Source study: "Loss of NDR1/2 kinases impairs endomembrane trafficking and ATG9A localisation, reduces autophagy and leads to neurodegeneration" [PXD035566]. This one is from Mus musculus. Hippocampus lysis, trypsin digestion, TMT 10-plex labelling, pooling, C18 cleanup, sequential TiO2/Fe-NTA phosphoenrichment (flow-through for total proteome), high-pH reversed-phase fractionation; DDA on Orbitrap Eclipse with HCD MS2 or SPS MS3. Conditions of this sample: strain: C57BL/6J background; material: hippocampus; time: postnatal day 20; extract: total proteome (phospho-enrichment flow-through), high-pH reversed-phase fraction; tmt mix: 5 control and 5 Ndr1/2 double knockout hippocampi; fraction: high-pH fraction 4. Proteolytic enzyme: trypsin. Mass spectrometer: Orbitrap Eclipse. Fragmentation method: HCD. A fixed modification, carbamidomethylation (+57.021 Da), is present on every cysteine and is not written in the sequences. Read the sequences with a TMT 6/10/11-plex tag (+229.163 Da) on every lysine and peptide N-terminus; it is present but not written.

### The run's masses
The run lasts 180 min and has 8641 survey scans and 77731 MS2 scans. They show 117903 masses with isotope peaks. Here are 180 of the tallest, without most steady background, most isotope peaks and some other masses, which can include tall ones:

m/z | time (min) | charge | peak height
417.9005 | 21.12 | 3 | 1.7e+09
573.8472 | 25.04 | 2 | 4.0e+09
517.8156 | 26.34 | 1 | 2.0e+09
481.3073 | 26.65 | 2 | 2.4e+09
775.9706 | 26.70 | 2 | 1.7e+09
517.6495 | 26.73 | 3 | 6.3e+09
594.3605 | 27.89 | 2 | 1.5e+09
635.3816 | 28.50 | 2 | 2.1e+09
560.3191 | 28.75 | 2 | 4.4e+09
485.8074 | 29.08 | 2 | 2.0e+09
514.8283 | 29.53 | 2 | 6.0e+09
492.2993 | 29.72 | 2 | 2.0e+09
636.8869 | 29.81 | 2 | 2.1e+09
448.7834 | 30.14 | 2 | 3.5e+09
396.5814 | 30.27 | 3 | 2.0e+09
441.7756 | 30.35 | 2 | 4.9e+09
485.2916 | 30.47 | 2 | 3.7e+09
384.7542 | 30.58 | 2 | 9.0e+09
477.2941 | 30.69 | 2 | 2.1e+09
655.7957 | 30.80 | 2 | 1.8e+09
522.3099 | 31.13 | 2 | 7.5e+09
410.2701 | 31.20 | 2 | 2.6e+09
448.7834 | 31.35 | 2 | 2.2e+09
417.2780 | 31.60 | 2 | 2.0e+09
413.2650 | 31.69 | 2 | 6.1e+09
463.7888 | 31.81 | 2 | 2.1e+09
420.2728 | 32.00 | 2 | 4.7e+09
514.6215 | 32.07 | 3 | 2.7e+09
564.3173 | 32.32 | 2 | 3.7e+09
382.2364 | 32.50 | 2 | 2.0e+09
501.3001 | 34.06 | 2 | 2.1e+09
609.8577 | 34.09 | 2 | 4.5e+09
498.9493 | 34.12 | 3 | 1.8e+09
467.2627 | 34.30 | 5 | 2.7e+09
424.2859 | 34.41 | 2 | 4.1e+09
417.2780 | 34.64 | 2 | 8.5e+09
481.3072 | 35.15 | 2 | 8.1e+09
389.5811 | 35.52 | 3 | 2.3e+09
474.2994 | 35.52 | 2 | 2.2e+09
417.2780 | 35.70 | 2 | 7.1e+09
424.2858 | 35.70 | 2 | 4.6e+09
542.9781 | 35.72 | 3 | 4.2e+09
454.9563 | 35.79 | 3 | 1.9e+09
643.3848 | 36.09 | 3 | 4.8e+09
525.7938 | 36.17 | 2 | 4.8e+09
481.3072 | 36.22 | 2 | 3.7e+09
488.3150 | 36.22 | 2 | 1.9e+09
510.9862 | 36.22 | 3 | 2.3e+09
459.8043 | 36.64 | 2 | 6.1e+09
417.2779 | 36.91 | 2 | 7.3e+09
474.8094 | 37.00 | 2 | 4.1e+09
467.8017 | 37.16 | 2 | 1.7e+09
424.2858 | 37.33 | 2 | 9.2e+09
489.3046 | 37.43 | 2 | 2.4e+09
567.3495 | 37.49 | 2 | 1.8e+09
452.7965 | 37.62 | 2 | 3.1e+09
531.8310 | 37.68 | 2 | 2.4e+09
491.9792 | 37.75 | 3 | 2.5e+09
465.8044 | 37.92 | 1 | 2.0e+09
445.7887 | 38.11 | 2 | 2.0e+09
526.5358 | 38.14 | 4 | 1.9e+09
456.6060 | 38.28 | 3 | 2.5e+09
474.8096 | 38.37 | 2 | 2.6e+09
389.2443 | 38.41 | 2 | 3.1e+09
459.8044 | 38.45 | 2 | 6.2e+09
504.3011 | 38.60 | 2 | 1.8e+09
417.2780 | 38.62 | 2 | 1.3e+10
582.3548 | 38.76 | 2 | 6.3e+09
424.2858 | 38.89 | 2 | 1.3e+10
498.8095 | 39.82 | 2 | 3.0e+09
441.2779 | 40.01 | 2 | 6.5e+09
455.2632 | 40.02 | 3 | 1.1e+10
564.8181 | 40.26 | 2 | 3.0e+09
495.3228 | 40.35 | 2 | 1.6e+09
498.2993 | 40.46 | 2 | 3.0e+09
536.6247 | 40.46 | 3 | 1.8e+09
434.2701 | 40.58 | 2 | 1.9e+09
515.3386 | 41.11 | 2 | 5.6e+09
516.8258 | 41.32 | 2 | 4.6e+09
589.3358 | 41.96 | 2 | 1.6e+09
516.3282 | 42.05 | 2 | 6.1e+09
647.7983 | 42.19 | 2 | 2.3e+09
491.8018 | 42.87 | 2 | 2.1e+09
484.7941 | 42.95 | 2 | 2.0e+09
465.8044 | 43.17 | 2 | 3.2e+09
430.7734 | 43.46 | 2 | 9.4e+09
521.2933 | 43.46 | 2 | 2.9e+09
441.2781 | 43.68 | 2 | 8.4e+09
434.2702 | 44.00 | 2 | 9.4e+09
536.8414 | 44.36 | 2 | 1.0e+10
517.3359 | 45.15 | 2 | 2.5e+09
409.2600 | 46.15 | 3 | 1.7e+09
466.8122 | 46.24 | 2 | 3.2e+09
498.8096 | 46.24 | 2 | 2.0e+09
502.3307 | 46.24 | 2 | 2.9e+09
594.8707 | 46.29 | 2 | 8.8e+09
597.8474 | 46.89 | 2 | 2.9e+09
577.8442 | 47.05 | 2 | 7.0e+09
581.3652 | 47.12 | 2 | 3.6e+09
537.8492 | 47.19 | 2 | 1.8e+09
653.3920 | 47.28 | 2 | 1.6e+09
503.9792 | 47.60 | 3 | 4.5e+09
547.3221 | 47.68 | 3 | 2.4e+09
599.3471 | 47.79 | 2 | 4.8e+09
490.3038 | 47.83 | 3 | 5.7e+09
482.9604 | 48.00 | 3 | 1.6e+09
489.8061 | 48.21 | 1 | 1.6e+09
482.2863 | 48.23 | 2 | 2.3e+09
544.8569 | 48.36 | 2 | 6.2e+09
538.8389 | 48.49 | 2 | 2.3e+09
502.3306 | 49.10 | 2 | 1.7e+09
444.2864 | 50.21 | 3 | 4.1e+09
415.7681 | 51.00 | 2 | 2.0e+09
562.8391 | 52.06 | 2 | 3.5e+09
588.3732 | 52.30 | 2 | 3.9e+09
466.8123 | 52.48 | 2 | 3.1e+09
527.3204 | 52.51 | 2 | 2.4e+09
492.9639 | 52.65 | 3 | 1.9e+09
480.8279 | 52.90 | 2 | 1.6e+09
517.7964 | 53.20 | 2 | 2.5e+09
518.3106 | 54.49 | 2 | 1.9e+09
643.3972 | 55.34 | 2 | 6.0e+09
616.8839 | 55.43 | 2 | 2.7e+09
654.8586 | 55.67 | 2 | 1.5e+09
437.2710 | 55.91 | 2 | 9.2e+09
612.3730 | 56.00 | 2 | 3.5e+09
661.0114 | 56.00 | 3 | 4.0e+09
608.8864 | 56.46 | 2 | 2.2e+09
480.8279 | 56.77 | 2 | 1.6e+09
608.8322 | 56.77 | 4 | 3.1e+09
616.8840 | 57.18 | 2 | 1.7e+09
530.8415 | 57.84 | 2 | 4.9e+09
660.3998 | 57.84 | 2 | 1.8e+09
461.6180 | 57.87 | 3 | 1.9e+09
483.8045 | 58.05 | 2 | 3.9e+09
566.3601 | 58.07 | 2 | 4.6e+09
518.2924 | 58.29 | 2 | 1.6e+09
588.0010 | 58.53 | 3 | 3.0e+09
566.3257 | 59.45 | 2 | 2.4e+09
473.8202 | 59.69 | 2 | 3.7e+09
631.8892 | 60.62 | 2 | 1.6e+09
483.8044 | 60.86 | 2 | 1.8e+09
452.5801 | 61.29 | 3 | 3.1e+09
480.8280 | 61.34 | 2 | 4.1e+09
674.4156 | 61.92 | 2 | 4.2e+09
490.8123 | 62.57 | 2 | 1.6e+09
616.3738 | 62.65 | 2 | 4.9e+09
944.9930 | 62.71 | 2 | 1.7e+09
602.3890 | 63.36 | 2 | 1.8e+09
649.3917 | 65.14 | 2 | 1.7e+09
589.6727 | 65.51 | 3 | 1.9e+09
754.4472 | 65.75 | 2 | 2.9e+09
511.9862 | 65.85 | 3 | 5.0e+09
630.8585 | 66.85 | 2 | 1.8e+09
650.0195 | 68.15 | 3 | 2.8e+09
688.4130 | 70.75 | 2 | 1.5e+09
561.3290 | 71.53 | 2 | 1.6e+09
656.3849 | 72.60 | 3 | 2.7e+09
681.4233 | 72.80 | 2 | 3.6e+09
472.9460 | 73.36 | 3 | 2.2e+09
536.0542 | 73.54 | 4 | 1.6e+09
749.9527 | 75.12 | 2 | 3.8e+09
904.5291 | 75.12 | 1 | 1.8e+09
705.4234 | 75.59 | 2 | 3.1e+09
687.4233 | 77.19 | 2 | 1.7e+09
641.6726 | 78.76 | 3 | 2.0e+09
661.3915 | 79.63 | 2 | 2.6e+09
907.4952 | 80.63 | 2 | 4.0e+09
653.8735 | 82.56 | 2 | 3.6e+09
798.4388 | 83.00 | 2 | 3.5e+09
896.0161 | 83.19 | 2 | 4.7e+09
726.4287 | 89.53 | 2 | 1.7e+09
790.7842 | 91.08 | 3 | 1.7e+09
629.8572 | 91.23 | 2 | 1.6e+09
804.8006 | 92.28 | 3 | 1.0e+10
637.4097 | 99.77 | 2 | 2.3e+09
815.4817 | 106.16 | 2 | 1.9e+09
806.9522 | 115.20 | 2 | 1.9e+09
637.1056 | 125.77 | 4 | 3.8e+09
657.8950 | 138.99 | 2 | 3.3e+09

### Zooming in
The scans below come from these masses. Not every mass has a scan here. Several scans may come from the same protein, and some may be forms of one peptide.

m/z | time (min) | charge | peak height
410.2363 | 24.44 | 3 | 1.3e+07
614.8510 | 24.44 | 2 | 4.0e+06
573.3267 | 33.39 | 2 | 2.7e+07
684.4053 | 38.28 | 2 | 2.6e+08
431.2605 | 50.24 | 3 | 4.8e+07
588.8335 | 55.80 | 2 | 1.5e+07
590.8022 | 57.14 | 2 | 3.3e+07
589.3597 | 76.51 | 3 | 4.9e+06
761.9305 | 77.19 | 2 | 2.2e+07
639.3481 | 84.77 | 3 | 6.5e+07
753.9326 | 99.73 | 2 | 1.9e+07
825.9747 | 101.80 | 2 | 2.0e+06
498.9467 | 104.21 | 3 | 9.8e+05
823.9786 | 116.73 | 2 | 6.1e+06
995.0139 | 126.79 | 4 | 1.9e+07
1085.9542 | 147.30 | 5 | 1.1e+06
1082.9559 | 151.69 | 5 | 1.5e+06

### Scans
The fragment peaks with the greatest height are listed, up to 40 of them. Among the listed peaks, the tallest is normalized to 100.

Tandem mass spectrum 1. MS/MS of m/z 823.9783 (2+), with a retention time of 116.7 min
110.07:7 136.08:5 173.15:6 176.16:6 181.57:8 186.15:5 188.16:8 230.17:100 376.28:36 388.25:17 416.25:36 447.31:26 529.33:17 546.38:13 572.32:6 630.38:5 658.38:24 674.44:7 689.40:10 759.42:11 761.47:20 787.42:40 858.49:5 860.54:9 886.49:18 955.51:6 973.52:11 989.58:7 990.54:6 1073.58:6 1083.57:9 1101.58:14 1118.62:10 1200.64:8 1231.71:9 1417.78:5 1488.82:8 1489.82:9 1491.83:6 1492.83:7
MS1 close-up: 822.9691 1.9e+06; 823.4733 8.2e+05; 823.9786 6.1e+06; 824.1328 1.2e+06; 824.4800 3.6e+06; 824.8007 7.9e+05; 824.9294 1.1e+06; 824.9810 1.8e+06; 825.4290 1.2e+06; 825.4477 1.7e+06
Best candidate: WLEEVSQVAK
Conf.: secure, 99%
Alternative assignments: nothing close
From: Numb-like protein (Numbl, O08919)
Explained peaks:
110.07 7 ?
136.08 5 ?
173.15 6 ?
176.16 6 ?
181.57 8 ?
186.15 5 ?
188.16 8 ?
230.17 100 intact tag
376.28 36 y1
388.25 17 a1
416.25 36 b1
447.31 26 y2
529.33 17 b2
546.38 13 y3
572.32 6 ?
630.38 5 a3
658.38 24 b3
674.44 7 y4
689.40 10 ?
759.42 11 a4
761.47 20 y5
787.42 40 b4
858.49 5 a5
860.54 9 y6
886.49 18 b5
955.51 6 b6-H2O
973.52 11 b6
989.58 7 y7
990.54 6 ?
1073.58 6 a7
1083.57 9 b7-H2O
1101.58 14 b7
1118.62 10 y8
1200.64 8 b8
1231.71 9 y9
1417.78 5 ?
1488.82 8 ?
1489.82 9 ?
1491.83 6 ?
1492.83 7 ?

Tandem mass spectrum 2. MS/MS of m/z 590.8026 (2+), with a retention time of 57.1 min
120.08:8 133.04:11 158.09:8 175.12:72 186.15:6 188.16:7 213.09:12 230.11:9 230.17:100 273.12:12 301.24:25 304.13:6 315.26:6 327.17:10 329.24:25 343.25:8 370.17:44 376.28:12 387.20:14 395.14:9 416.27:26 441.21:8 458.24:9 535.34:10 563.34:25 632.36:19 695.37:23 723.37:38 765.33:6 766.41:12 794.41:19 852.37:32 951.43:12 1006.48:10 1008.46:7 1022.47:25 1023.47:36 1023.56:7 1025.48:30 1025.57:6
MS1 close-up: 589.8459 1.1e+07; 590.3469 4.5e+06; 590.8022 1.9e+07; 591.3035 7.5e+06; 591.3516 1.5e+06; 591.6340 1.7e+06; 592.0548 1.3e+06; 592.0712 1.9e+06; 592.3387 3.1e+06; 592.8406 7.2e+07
Best candidate: VSFCAPDR
Conf.: secure, 99%
Alternative assignments: nothing close
From: Numb-like protein (Numbl, O08919) (or a close relative)
Explained peaks:
120.08 8 imm. F
133.04 11 imm. C(cam)
158.09 8 y1-NH3
175.12 72 y1
186.15 6 ?
188.16 7 ?
213.09 12 int PD
230.11 9 ?
230.17 100 intact tag
273.12 12 y2-NH3
301.24 25 a1
304.13 6 ?
315.26 6 ?
327.17 10 ?
329.24 25 b1
343.25 8 ?
370.17 44 y3-NH3
376.28 12 ?
387.20 14 y3
395.14 9 int SFC
416.27 26 b2
441.21 8 y4-NH3
458.24 9 y4
535.34 10 a3
563.34 25 b3
632.36 19 ?
695.37 23 a4
723.37 38 b4
765.33 6 y6
766.41 12 a5
794.41 19 b5
852.37 32 y7
951.43 12 ?
1006.48 10 b7
1008.46 7 ?
1022.47 25 ?
1023.47 36 ?
1023.56 7 ?
1025.48 30 ?
1025.57 6 ?

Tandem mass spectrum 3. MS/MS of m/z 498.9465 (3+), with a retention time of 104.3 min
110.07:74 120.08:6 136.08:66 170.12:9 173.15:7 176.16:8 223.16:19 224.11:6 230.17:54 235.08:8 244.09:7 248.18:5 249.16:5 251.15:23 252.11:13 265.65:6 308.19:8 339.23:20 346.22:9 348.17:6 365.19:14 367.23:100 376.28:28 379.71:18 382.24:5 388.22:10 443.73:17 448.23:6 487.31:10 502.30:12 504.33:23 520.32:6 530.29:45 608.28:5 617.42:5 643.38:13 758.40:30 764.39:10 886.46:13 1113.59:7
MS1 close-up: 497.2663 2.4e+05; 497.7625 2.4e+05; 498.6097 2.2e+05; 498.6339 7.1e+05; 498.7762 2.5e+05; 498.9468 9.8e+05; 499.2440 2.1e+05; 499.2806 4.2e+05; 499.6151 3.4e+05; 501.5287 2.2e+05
Best candidate: HYLDQLNHIL
Conf.: secure, 99%
Alternative assignments: nothing close
From: Mitogen-activated protein kinase 1 (Mapk1, P63085) (or a close relative)
Explained peaks:
110.07 74 imm. H
120.08 6 ?
136.08 66 imm. Y
170.12 9 ?
173.15 7 ?
176.16 8 ?
223.16 19 int HI-CO
224.11 6 int NH-CO
230.17 54 intact tag
235.08 8 ?
244.09 7 int DQ
248.18 5 ?
249.16 5 ?
251.15 23 int HI
252.11 13 int NH
265.65 6 b2(2+)
308.19 8 ?
339.23 20 a1
346.22 9 ?
348.17 6 ?
365.19 14 int LNH
367.23 100 b1
376.28 28 ?
379.71 18 b4(2+)
382.24 5 y3
388.22 10 ?
443.73 17 b5(2+)
448.23 6 ?
487.31 10 ?
502.30 12 a2
504.33 23 ?
520.32 6 ?
530.29 45 b2
608.28 5 ?
617.42 5 ?
643.38 13 b3
758.40 30 b4
764.39 10 ?
886.46 13 b5
1113.59 7 b7

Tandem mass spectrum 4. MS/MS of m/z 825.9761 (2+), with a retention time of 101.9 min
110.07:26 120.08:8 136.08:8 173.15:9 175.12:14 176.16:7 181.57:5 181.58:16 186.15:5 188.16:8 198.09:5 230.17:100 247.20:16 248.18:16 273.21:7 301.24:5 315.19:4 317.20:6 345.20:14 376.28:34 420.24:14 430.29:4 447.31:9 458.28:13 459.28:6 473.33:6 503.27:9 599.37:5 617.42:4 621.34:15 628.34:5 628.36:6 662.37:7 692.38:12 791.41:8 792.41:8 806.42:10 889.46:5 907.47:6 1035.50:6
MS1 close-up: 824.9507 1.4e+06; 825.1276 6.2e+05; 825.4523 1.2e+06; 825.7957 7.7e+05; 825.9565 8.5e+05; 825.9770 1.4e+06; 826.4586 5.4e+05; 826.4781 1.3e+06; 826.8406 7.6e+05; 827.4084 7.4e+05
Against scan 1, the neutral mass is about 4.00 Da heavier. The peaks in common include that scan's y1 and y2. Shifted by that mass: that scan's b1 to 420.24, b3 to 662.37, b4 to 791.41.
Best candidate: W(kyn)LEEVSQVAK
Conf.: probable, 90%
Alternative assignments: nothing close
From: Numb-like protein (Numbl, O08919)
Explained peaks:
110.07 26 ?
120.08 8 ?
136.08 8 ?
173.15 9 ?
175.12 14 ?
176.16 7 ?
181.57 5 ?
181.58 16 ?
186.15 5 ?
188.16 8 ?
198.09 5 ?
230.17 100 intact tag
247.20 16 ?
248.18 16 ?
273.21 7 ?
301.24 5 ?
315.19 4 ?
317.20 6 ?
345.20 14 ?
376.28 34 y1
420.24 14 b1
430.29 4 y2-NH3
447.31 9 y2
458.28 13 ?
459.28 6 ?
473.33 6 ?
503.27 9 ?
599.37 5 ?
617.42 4 ?
621.34 15 ?
628.34 5 ?
628.36 6 ?
662.37 7 b3
692.38 12 ?
791.41 8 b4
792.41 8 ?
806.42 10 ?
889.46 5 ?
907.47 6 ?
1035.50 6 ?

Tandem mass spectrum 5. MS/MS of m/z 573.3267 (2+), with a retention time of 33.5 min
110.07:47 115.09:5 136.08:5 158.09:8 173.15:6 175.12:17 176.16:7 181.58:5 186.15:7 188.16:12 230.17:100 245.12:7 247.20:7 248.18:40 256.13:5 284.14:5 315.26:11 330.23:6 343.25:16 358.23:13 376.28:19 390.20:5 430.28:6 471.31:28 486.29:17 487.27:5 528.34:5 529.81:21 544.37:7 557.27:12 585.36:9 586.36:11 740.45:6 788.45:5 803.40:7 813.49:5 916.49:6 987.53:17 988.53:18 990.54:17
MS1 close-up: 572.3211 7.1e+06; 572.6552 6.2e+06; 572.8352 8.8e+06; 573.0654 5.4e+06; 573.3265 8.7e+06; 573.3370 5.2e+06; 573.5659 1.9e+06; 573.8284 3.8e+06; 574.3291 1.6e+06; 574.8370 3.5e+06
Best candidate: LQTPASGRS
Conf.: probable, 90%
Alternative assignments: nothing close
From: Peroxiredoxin-like 2A (Prxl2a, Q9CYH2)
Explained peaks:
110.07 47 ?
115.09 5 ?
136.08 5 ?
158.09 8 ?
173.15 6 ?
175.12 17 ?
176.16 7 ?
181.58 5 ?
186.15 7 ?
188.16 12 ?
230.17 100 intact tag
245.12 7 y2-NH3
247.20 7 ?
248.18 40 ?
256.13 5 ?
284.14 5 ?
315.26 11 a1
330.23 6 ?
343.25 16 b1
358.23 13 ?
376.28 19 ?
390.20 5 ?
430.28 6 ?
471.31 28 b2
486.29 17 ?
487.27 5 ?
528.34 5 ?
529.81 21 ?
544.37 7 a3
557.27 12 y6-NH3
585.36 9 ?
586.36 11 ?
740.45 6 b5
788.45 5 ?
803.40 7 y8
813.49 5 ?
916.49 6 ?
987.53 17 ?
988.53 18 ?
990.54 17 ?

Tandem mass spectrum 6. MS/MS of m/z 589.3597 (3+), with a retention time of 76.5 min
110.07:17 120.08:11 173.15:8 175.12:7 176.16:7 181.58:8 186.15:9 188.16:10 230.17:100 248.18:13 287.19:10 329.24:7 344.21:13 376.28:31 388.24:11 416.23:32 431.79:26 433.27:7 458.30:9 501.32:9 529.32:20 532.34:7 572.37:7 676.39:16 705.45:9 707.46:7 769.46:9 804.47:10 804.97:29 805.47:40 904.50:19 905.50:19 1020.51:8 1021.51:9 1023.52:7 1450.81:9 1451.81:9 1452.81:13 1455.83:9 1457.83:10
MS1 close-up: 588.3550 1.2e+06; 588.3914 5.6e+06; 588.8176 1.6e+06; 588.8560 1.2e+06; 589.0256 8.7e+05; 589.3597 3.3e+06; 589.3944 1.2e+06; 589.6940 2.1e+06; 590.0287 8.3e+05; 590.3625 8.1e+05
Best candidate: GEIFLDEKK
Conf.: secure, 99%
Alternative assignments: nothing close
From: Peroxiredoxin-like 2A (Prxl2a, Q9CYH2)
Explained peaks:
110.07 17 ?
120.08 11 imm. F
173.15 8 ?
175.12 7 ?
176.16 7 ?
181.58 8 ?
186.15 9 ?
188.16 10 ?
230.17 100 intact tag
248.18 13 ?
287.19 10 b1
329.24 7 ?
344.21 13 ?
376.28 31 y1
388.24 11 a2
416.23 32 b2
431.79 26 y3(2+)
433.27 7 ?
458.30 9 ?
501.32 9 a3
529.32 20 b3
532.34 7 ?
572.37 7 ?
676.39 16 b4
705.45 9 ?
707.46 7 ?
769.46 9 ?
804.47 10 ?
804.97 29 ?
805.47 40 ?
904.50 19 b6
905.50 19 b6 isotope
1020.51 8 ?
1021.51 9 ?
1023.52 7 ?
1450.81 9 ?
1451.81 9 ?
1452.81 13 ?
1455.83 9 ?
1457.83 10 ?

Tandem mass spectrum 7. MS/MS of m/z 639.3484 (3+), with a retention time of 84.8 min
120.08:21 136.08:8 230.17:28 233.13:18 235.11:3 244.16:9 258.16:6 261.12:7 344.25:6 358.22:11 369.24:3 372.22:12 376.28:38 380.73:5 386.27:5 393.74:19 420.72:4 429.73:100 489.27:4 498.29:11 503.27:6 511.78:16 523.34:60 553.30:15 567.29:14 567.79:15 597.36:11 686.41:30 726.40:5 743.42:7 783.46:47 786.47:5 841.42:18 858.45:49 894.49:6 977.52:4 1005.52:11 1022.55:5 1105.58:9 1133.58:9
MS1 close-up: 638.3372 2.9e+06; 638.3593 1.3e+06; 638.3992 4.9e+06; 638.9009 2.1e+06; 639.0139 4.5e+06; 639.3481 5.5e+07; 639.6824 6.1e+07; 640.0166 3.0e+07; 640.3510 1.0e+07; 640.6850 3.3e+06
Best candidate: REVEDFQPYFK
Conf.: secure, 99%
Alternative assignments: nothing close
From: Peroxiredoxin-like 2A (Prxl2a, Q9CYH2)
Explained peaks:
120.08 21 imm. F
136.08 8 imm. Y
230.17 28 intact tag
233.13 18 int PY-CO
235.11 3 ?
244.16 9 ?
258.16 6 b2(2+)
261.12 7 int PY
344.25 6 ?
358.22 11 ?
369.24 3 ?
372.22 12 b4(2+)
376.28 38 y1
380.73 5 ?
386.27 5 b1
393.74 19 ?
420.72 4 b5-H2O(2+)
429.73 100 b5(2+)
489.27 4 ?
498.29 11 b2-NH3
503.27 6 b6(2+)
511.78 16 ?
523.34 60 y2
553.30 15 ?
567.29 14 b7(2+)
567.79 15 b7(2+) isotope
597.36 11 b3-NH3
686.41 30 y3
726.40 5 b4-NH3
743.42 7 b4
783.46 47 y4
786.47 5 ?
841.42 18 b5-NH3
858.45 49 b5
894.49 6 y5-NH3
977.52 4 a6
1005.52 11 b6
1022.55 5 ?
1105.58 9 a7
1133.58 9 b7

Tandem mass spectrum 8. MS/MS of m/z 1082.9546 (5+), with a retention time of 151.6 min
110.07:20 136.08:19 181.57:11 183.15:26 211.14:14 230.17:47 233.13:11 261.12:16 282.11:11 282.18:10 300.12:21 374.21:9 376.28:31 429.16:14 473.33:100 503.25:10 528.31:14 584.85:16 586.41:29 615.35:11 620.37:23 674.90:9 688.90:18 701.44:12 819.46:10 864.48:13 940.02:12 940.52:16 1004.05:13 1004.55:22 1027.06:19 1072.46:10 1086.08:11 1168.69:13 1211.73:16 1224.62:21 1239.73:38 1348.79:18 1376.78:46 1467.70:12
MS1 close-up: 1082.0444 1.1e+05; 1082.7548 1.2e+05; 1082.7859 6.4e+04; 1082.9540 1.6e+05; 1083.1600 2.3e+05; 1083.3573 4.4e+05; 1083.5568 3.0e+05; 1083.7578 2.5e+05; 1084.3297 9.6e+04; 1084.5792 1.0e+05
Best candidate: RIEVEQALAHPYLEQYYDPSDEPIAEAPFKFDMELDDLPK at M+1
Conf.: probable, 90%
Alternative assignments: nothing close
From: Mitogen-activated protein kinase 1 (Mapk1, P63085)
Explained peaks:
110.07 20 imm. H
136.08 19 imm. Y
181.57 11 ?
183.15 26 int PI-CO
211.14 14 int PI
230.17 47 intact tag
233.13 11 int PY-CO
261.12 16 int PY
282.11 11 int DPS-H2O
282.18 10 int PIA
300.12 21 int DPS
374.21 9 int PYL
376.28 31 y1
429.16 14 int PSDE
473.33 100 y2
503.25 10 int PYLE
528.31 14 b7(2+)
584.85 16 b8(2+)
586.41 29 y3
615.35 11 ?
620.37 23 b9(2+)
674.90 9 ?
688.90 18 b10(2+)
701.44 12 y4
819.46 10 ?
864.48 13 int PFKFD
940.02 12 b14(2+)
940.52 16 b14(2+) isotope
1004.05 13 b15(2+)
1004.55 22 b15(2+) isotope
1027.06 19 y13(2+)
1072.46 10 ?
1086.08 11 ?
1168.69 13 b8
1211.73 16 a9
1224.62 21 b18(2+)
1239.73 38 b9
1348.79 18 a10
1376.78 46 b10
1467.70 12 ?

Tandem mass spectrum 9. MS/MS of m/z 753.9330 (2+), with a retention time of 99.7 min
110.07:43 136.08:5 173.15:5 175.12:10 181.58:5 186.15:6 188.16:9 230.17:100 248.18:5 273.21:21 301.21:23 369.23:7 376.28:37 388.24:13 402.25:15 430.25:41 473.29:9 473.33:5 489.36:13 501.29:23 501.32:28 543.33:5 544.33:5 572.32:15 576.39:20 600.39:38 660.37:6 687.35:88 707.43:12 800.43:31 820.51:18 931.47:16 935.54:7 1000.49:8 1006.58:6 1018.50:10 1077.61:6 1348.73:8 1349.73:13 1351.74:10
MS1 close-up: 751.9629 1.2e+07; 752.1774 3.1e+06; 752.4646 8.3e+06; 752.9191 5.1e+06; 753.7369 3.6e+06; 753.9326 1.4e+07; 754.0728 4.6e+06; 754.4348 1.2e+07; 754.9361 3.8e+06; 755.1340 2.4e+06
Best candidate: AEAADLMSLK
Conf.: secure, 99%
Alternative assignments: nothing close
From: Peroxiredoxin-like 2A (Prxl2a, Q9CYH2)
Explained peaks:
110.07 43 ?
136.08 5 ?
173.15 5 ?
175.12 10 ?
181.58 5 ?
186.15 6 ?
188.16 9 ?
230.17 100 intact tag
248.18 5 ?
273.21 21 a1
301.21 23 b1
369.23 7 ?
376.28 37 y1
388.24 13 ?
402.25 15 a2
430.25 41 b2
473.29 9 a3
473.33 5 ?
489.36 13 y2
501.29 23 b3
501.32 28 ?
543.33 5 ?
544.33 5 a4
572.32 15 b4
576.39 20 y3
600.39 38 ?
660.37 6 ?
687.35 88 b5
707.43 12 y4
800.43 31 b6
820.51 18 y5
931.47 16 b7
935.54 7 y6
1000.49 8 b8-H2O
1006.58 6 y7
1018.50 10 b8
1077.61 6 y8
1348.73 8 ?
1349.73 13 ?
1351.74 10 ?

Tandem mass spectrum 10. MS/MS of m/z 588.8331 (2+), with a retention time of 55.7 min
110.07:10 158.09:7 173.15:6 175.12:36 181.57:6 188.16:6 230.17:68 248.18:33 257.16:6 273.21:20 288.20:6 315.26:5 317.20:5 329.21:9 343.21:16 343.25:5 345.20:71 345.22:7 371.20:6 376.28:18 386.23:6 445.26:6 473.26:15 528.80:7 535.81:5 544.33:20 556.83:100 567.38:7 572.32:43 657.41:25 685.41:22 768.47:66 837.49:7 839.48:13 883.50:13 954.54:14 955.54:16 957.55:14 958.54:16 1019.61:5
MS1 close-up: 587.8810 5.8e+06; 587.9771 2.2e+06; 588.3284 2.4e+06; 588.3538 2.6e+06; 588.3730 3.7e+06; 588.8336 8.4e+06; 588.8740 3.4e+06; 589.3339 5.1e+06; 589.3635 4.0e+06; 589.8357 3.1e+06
Best candidate: N(deam)GAVIM(ox)AVR
Conf.: secure, 99%
Alternative assignments: nothing close
From: Peroxiredoxin-like 2A (Prxl2a, Q9CYH2)
Explained peaks:
110.07 10 ?
158.09 7 y1-NH3
173.15 6 ?
175.12 36 y1
181.57 6 ?
188.16 6 ?
230.17 68 intact tag
248.18 33 ?
257.16 6 y2-NH3
273.21 20 ?
288.20 6 ?
315.26 5 ?
317.20 5 a1
329.21 9 ?
343.21 16 ?
343.25 5 ?
345.20 71 b1
345.22 7 y3
371.20 6 ?
376.28 18 ?
386.23 6 ?
445.26 6 a3
473.26 15 b3
528.80 7 ?
535.81 5 ?
544.33 20 a4
556.83 100 precursor-CH4SO(2+)
567.38 7 ?
572.32 43 b4
657.41 25 a5
685.41 22 b5
768.47 66 y8-CH4SO
837.49 7 ?
839.48 13 b7-CH4SO
883.50 13 ?
954.54 14 ?
955.54 16 ?
957.55 14 ?
958.54 16 ?
1019.61 5 ?

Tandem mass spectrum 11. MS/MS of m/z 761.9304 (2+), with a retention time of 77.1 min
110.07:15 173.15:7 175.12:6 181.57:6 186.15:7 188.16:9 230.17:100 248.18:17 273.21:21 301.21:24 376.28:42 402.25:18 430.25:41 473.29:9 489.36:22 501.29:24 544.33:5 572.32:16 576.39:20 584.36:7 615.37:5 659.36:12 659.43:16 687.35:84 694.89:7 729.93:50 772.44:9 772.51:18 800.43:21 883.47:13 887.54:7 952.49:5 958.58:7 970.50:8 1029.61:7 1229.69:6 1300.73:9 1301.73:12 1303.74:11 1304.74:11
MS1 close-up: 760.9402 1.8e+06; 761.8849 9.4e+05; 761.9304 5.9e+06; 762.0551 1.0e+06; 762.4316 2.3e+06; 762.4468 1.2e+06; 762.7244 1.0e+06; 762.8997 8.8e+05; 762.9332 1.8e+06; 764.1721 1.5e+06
Compared with scan 9, the neutral mass is about 15.99 Da heavier. The peaks in common include scan 9's b2, b3, b4, b5, b6, y1, y2 and y3.
Best candidate: AEAADLM(ox)SLK
Conf.: secure, 99%
Alternative assignments: nothing close
From: Peroxiredoxin-like 2A (Prxl2a, Q9CYH2)
Explained peaks:
110.07 15 ?
173.15 7 ?
175.12 6 ?
181.57 6 ?
186.15 7 ?
188.16 9 ?
230.17 100 intact tag
248.18 17 ?
273.21 21 a1
301.21 24 b1
376.28 42 y1
402.25 18 a2
430.25 41 b2
473.29 9 a3
489.36 22 y2
501.29 24 b3
544.33 5 a4
572.32 16 b4
576.39 20 y3
584.36 7 ?
615.37 5 ?
659.36 12 a5
659.43 16 y4-CH4SO
687.35 84 b5
694.89 7 ?
729.93 50 precursor-CH4SO(2+)
772.44 9 a6
772.51 18 y5-CH4SO
800.43 21 b6
883.47 13 b7-CH4SO
887.54 7 y6-CH4SO
952.49 5 ?
958.58 7 y7-CH4SO
970.50 8 b8-CH4SO
1029.61 7 y8-CH4SO
1229.69 6 ?
1300.73 9 ?
1301.73 12 ?
1303.74 11 ?
1304.74 11 ?

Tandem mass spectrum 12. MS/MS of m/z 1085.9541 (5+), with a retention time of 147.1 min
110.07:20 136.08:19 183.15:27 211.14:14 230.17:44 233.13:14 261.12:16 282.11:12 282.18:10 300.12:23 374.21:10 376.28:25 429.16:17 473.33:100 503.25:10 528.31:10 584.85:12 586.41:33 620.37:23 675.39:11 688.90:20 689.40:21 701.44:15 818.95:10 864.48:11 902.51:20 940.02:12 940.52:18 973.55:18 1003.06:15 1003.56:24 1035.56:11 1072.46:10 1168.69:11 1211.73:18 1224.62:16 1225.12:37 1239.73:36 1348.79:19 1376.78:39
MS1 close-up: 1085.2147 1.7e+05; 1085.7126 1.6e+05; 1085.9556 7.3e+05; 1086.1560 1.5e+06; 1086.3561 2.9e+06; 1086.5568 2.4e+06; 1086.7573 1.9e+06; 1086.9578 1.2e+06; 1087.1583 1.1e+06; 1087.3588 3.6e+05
Best candidate: RIEVEQALAHPYLEQYYDPSDEPIAEAPFKFDM(ox)ELDDLPK
Conf.: probable, 90%
Alternative assignments: nothing close
From: Mitogen-activated protein kinase 1 (Mapk1, P63085)
Explained peaks:
110.07 20 imm. H
136.08 19 imm. Y
183.15 27 int PI-CO
211.14 14 int PI
230.17 44 intact tag
233.13 14 int PY-CO
261.12 16 int PY
282.11 12 int DPS-H2O
282.18 10 int PIA
300.12 23 int DPS
374.21 10 int PYL
376.28 25 y1
429.16 17 int PSDE
473.33 100 y2
503.25 10 int PYLE
528.31 10 b7(2+)
584.85 12 b8(2+)
586.41 33 y3
620.37 23 b9(2+)
675.39 11 ?
688.90 20 b10(2+)
689.40 21 b10(2+) isotope
701.44 15 y4
818.95 10 b12(2+)
864.48 11 int PFKFD
902.51 20 ?
940.02 12 b14(2+)
940.52 18 b14(2+) isotope
973.55 18 ?
1003.06 15 ?
1003.56 24 ?
1035.56 11 ?
1072.46 10 ?
1168.69 11 b8
1211.73 18 a9
1224.62 16 b18(2+)
1225.12 37 b18(2+) isotope
1239.73 36 b9
1348.79 19 a10
1376.78 39 b10

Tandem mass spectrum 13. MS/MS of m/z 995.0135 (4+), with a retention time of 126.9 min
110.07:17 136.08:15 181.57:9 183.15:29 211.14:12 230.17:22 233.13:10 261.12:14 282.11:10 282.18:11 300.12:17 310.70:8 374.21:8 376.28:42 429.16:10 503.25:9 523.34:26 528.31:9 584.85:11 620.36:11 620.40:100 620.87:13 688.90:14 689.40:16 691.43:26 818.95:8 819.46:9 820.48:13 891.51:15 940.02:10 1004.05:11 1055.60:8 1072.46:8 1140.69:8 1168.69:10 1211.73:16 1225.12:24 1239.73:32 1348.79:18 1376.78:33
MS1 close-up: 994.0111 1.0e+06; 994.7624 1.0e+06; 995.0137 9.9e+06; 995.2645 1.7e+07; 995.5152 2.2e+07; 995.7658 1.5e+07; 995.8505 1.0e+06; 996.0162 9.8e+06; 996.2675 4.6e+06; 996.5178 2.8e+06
Relative to scan 12, this peptide measures about 1448.71 Da lighter. The peaks in common include that scan's b8(2+), b9, b9(2+), b10, b10(2+), b12(2+), b14(2+) and y1.
Best candidate: RIEVEQALAHPYLEQYYDPSDEPIAEAPFK
Conf.: probable, 90%
Alternative assignments: nothing close
From: Mitogen-activated protein kinase 1 (Mapk1, P63085)
Explained peaks:
110.07 17 imm. H
136.08 15 imm. Y
181.57 9 ?
183.15 29 int PI-CO
211.14 12 int PI
230.17 22 intact tag
233.13 10 int PY-CO
261.12 14 int PY
282.11 10 int DPS-H2O
282.18 11 int PIA
300.12 17 int DPS
310.70 8 y3(2+)
374.21 8 int PYL
376.28 42 y1
429.16 10 int PSDE
503.25 9 int PYLE
523.34 26 y2
528.31 9 b7(2+)
584.85 11 b8(2+)
620.36 11 b9(2+)
620.40 100 y3
620.87 13 b9(2+) isotope
688.90 14 b10(2+)
689.40 16 b10(2+) isotope
691.43 26 y4
818.95 8 b12(2+)
819.46 9 b12(2+) isotope
820.48 13 y5
891.51 15 y6
940.02 10 b14(2+)
1004.05 11 b15(2+)
1055.60 8 b7
1072.46 8 ?
1140.69 8 a8
1168.69 10 b8
1211.73 16 a9
1225.12 24 ?
1239.73 32 b9
1348.79 18 a10
1376.78 33 b10

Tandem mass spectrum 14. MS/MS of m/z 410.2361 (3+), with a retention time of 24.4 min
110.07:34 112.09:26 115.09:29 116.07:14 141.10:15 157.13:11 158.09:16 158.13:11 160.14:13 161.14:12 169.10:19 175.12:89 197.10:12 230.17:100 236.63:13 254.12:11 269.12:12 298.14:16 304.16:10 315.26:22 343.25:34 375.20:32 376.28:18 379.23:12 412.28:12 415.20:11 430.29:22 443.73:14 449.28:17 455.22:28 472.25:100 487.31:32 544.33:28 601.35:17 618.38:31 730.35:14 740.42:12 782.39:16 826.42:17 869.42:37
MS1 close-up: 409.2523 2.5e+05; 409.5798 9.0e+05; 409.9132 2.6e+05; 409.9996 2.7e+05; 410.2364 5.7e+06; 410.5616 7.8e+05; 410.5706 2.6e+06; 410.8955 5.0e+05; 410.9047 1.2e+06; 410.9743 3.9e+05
Best candidate: LSGGGRPAER
Conf.: secure, 99%
Alternative assignments: nothing close
From: Numb-like protein (Numbl, O08919)
Explained peaks:
110.07 34 ?
112.09 26 imm. R-NH3
115.09 29 ?
116.07 14 ?
141.10 15 int PA-CO
157.13 11 ?
158.09 16 y1-NH3
158.13 11 ?
160.14 13 ?
161.14 12 ?
169.10 19 int PA
175.12 89 y1
197.10 12 ?
230.17 100 intact tag
236.63 13 y4(2+)
254.12 11 ?
269.12 12 ?
298.14 16 int PAE
304.16 10 y2
315.26 22 a1
343.25 34 b1
375.20 32 y3
376.28 18 ?
379.23 12 b6(2+)
412.28 12 b2-H2O
415.20 11 ?
430.29 22 b2
443.73 14 y9(2+)
449.28 17 ?
455.22 28 y4-NH3
472.25 100 y4
487.31 32 b3
544.33 28 b4
601.35 17 b5
618.38 31 ?
730.35 14 ?
740.42 12 b6-NH3
782.39 16 y8-NH3
826.42 17 ?
869.42 37 y9-NH3

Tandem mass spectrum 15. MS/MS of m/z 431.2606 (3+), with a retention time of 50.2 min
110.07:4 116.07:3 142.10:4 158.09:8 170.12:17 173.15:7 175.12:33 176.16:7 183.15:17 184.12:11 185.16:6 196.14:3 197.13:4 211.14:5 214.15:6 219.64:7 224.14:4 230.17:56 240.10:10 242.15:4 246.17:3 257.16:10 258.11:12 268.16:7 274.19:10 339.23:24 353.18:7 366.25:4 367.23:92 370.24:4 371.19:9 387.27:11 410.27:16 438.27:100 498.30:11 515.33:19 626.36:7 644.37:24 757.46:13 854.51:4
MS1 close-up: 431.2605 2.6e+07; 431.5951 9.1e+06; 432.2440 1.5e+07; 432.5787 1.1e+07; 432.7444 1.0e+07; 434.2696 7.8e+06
Best candidate: HAPLEQLVR
Conf.: secure, 99%
Alternative assignments: nothing close
From: Numb-like protein (Numbl, O08919)
Explained peaks:
110.07 4 imm. H
116.07 3 ?
142.10 4 ?
158.09 8 y1-NH3
170.12 17 ?
173.15 7 ?
175.12 33 y1
176.16 7 ?
183.15 17 int PL-CO
184.12 11 b1(2+)
185.16 6 ?
196.14 3 ?
197.13 4 ?
211.14 5 int PL
214.15 6 int QL-CO
219.64 7 b2(2+)
224.14 4 ?
230.17 56 intact tag
240.10 10 int EQ-H2O
242.15 4 int QL
246.17 3 ?
257.16 10 y2-NH3
258.11 12 int EQ
268.16 7 b3(2+)
274.19 10 y2
339.23 24 a1
353.18 7 int LEQ-H2O
366.25 4 ?
367.23 92 b1
370.24 4 y3-NH3
371.19 9 int LEQ
387.27 11 y3
410.27 16 a2
438.27 100 b2
498.30 11 y4-NH3
515.33 19 y4
626.36 7 y5-H2O
644.37 24 y5
757.46 13 y6
854.51 4 y7

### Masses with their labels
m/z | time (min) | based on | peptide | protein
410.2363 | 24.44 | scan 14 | LSGGGRPAER | Numbl
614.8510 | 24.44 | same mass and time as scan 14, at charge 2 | LSGGGRPAER | Numbl
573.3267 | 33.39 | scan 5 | LQTPASGRS | Prxl2a
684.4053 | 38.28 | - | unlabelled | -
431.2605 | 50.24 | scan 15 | HAPLEQLVR | Numbl
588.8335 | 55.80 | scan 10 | N(deam)GAVIM(ox)AVR | Prxl2a
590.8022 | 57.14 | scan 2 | VSFCAPDR | Numbl (or a close relative)
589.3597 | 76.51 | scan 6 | GEIFLDEKK | Prxl2a
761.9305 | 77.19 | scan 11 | AEAADLM(ox)SLK | Prxl2a
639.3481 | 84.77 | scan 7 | REVEDFQPYFK | Prxl2a
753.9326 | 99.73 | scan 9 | AEAADLMSLK | Prxl2a
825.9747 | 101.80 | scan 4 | W(kyn)LEEVSQVAK | Numbl
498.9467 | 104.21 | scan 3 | HYLDQLNHIL | Mapk1 (or a close relative)
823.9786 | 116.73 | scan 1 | WLEEVSQVAK | Numbl
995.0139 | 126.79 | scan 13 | RIEVEQALAHPYLEQYYDPSDEPIAEAPFK | Mapk1
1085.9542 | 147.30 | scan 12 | RIEVEQALAHPYLEQYYDPSDEPIAEAPFKFDM(ox)ELDDLPK | Mapk1
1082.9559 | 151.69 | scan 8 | RIEVEQALAHPYLEQYYDPSDEPIAEAPFKFDMELDDLPK at M+1 | Mapk1

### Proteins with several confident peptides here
- Scans 1, 2, 4, 14 and 15: 4 peptides of Numb-like protein (Numbl, O08919). These scans cover residues 144-151, 227-236, 294-302 and 416-425 of its 604 residues. 1 of the peptides could also come from a close relative.
- Scans 3, 8, 12 and 13: 3 peptides of Mitogen-activated protein kinase 1 (Mapk1, P63085). These scans cover residues 230-239 and 299-338 of its 358 residues. 1 of the peptides could also come from a close relative.
- Scans 5, 6, 7, 9, 10 and 11: 5 peptides of Peroxiredoxin-like 2A (Prxl2a, Q9CYH2). These scans cover residues 62-70, 79-88, 108-127 and 210-218 of its 218 residues.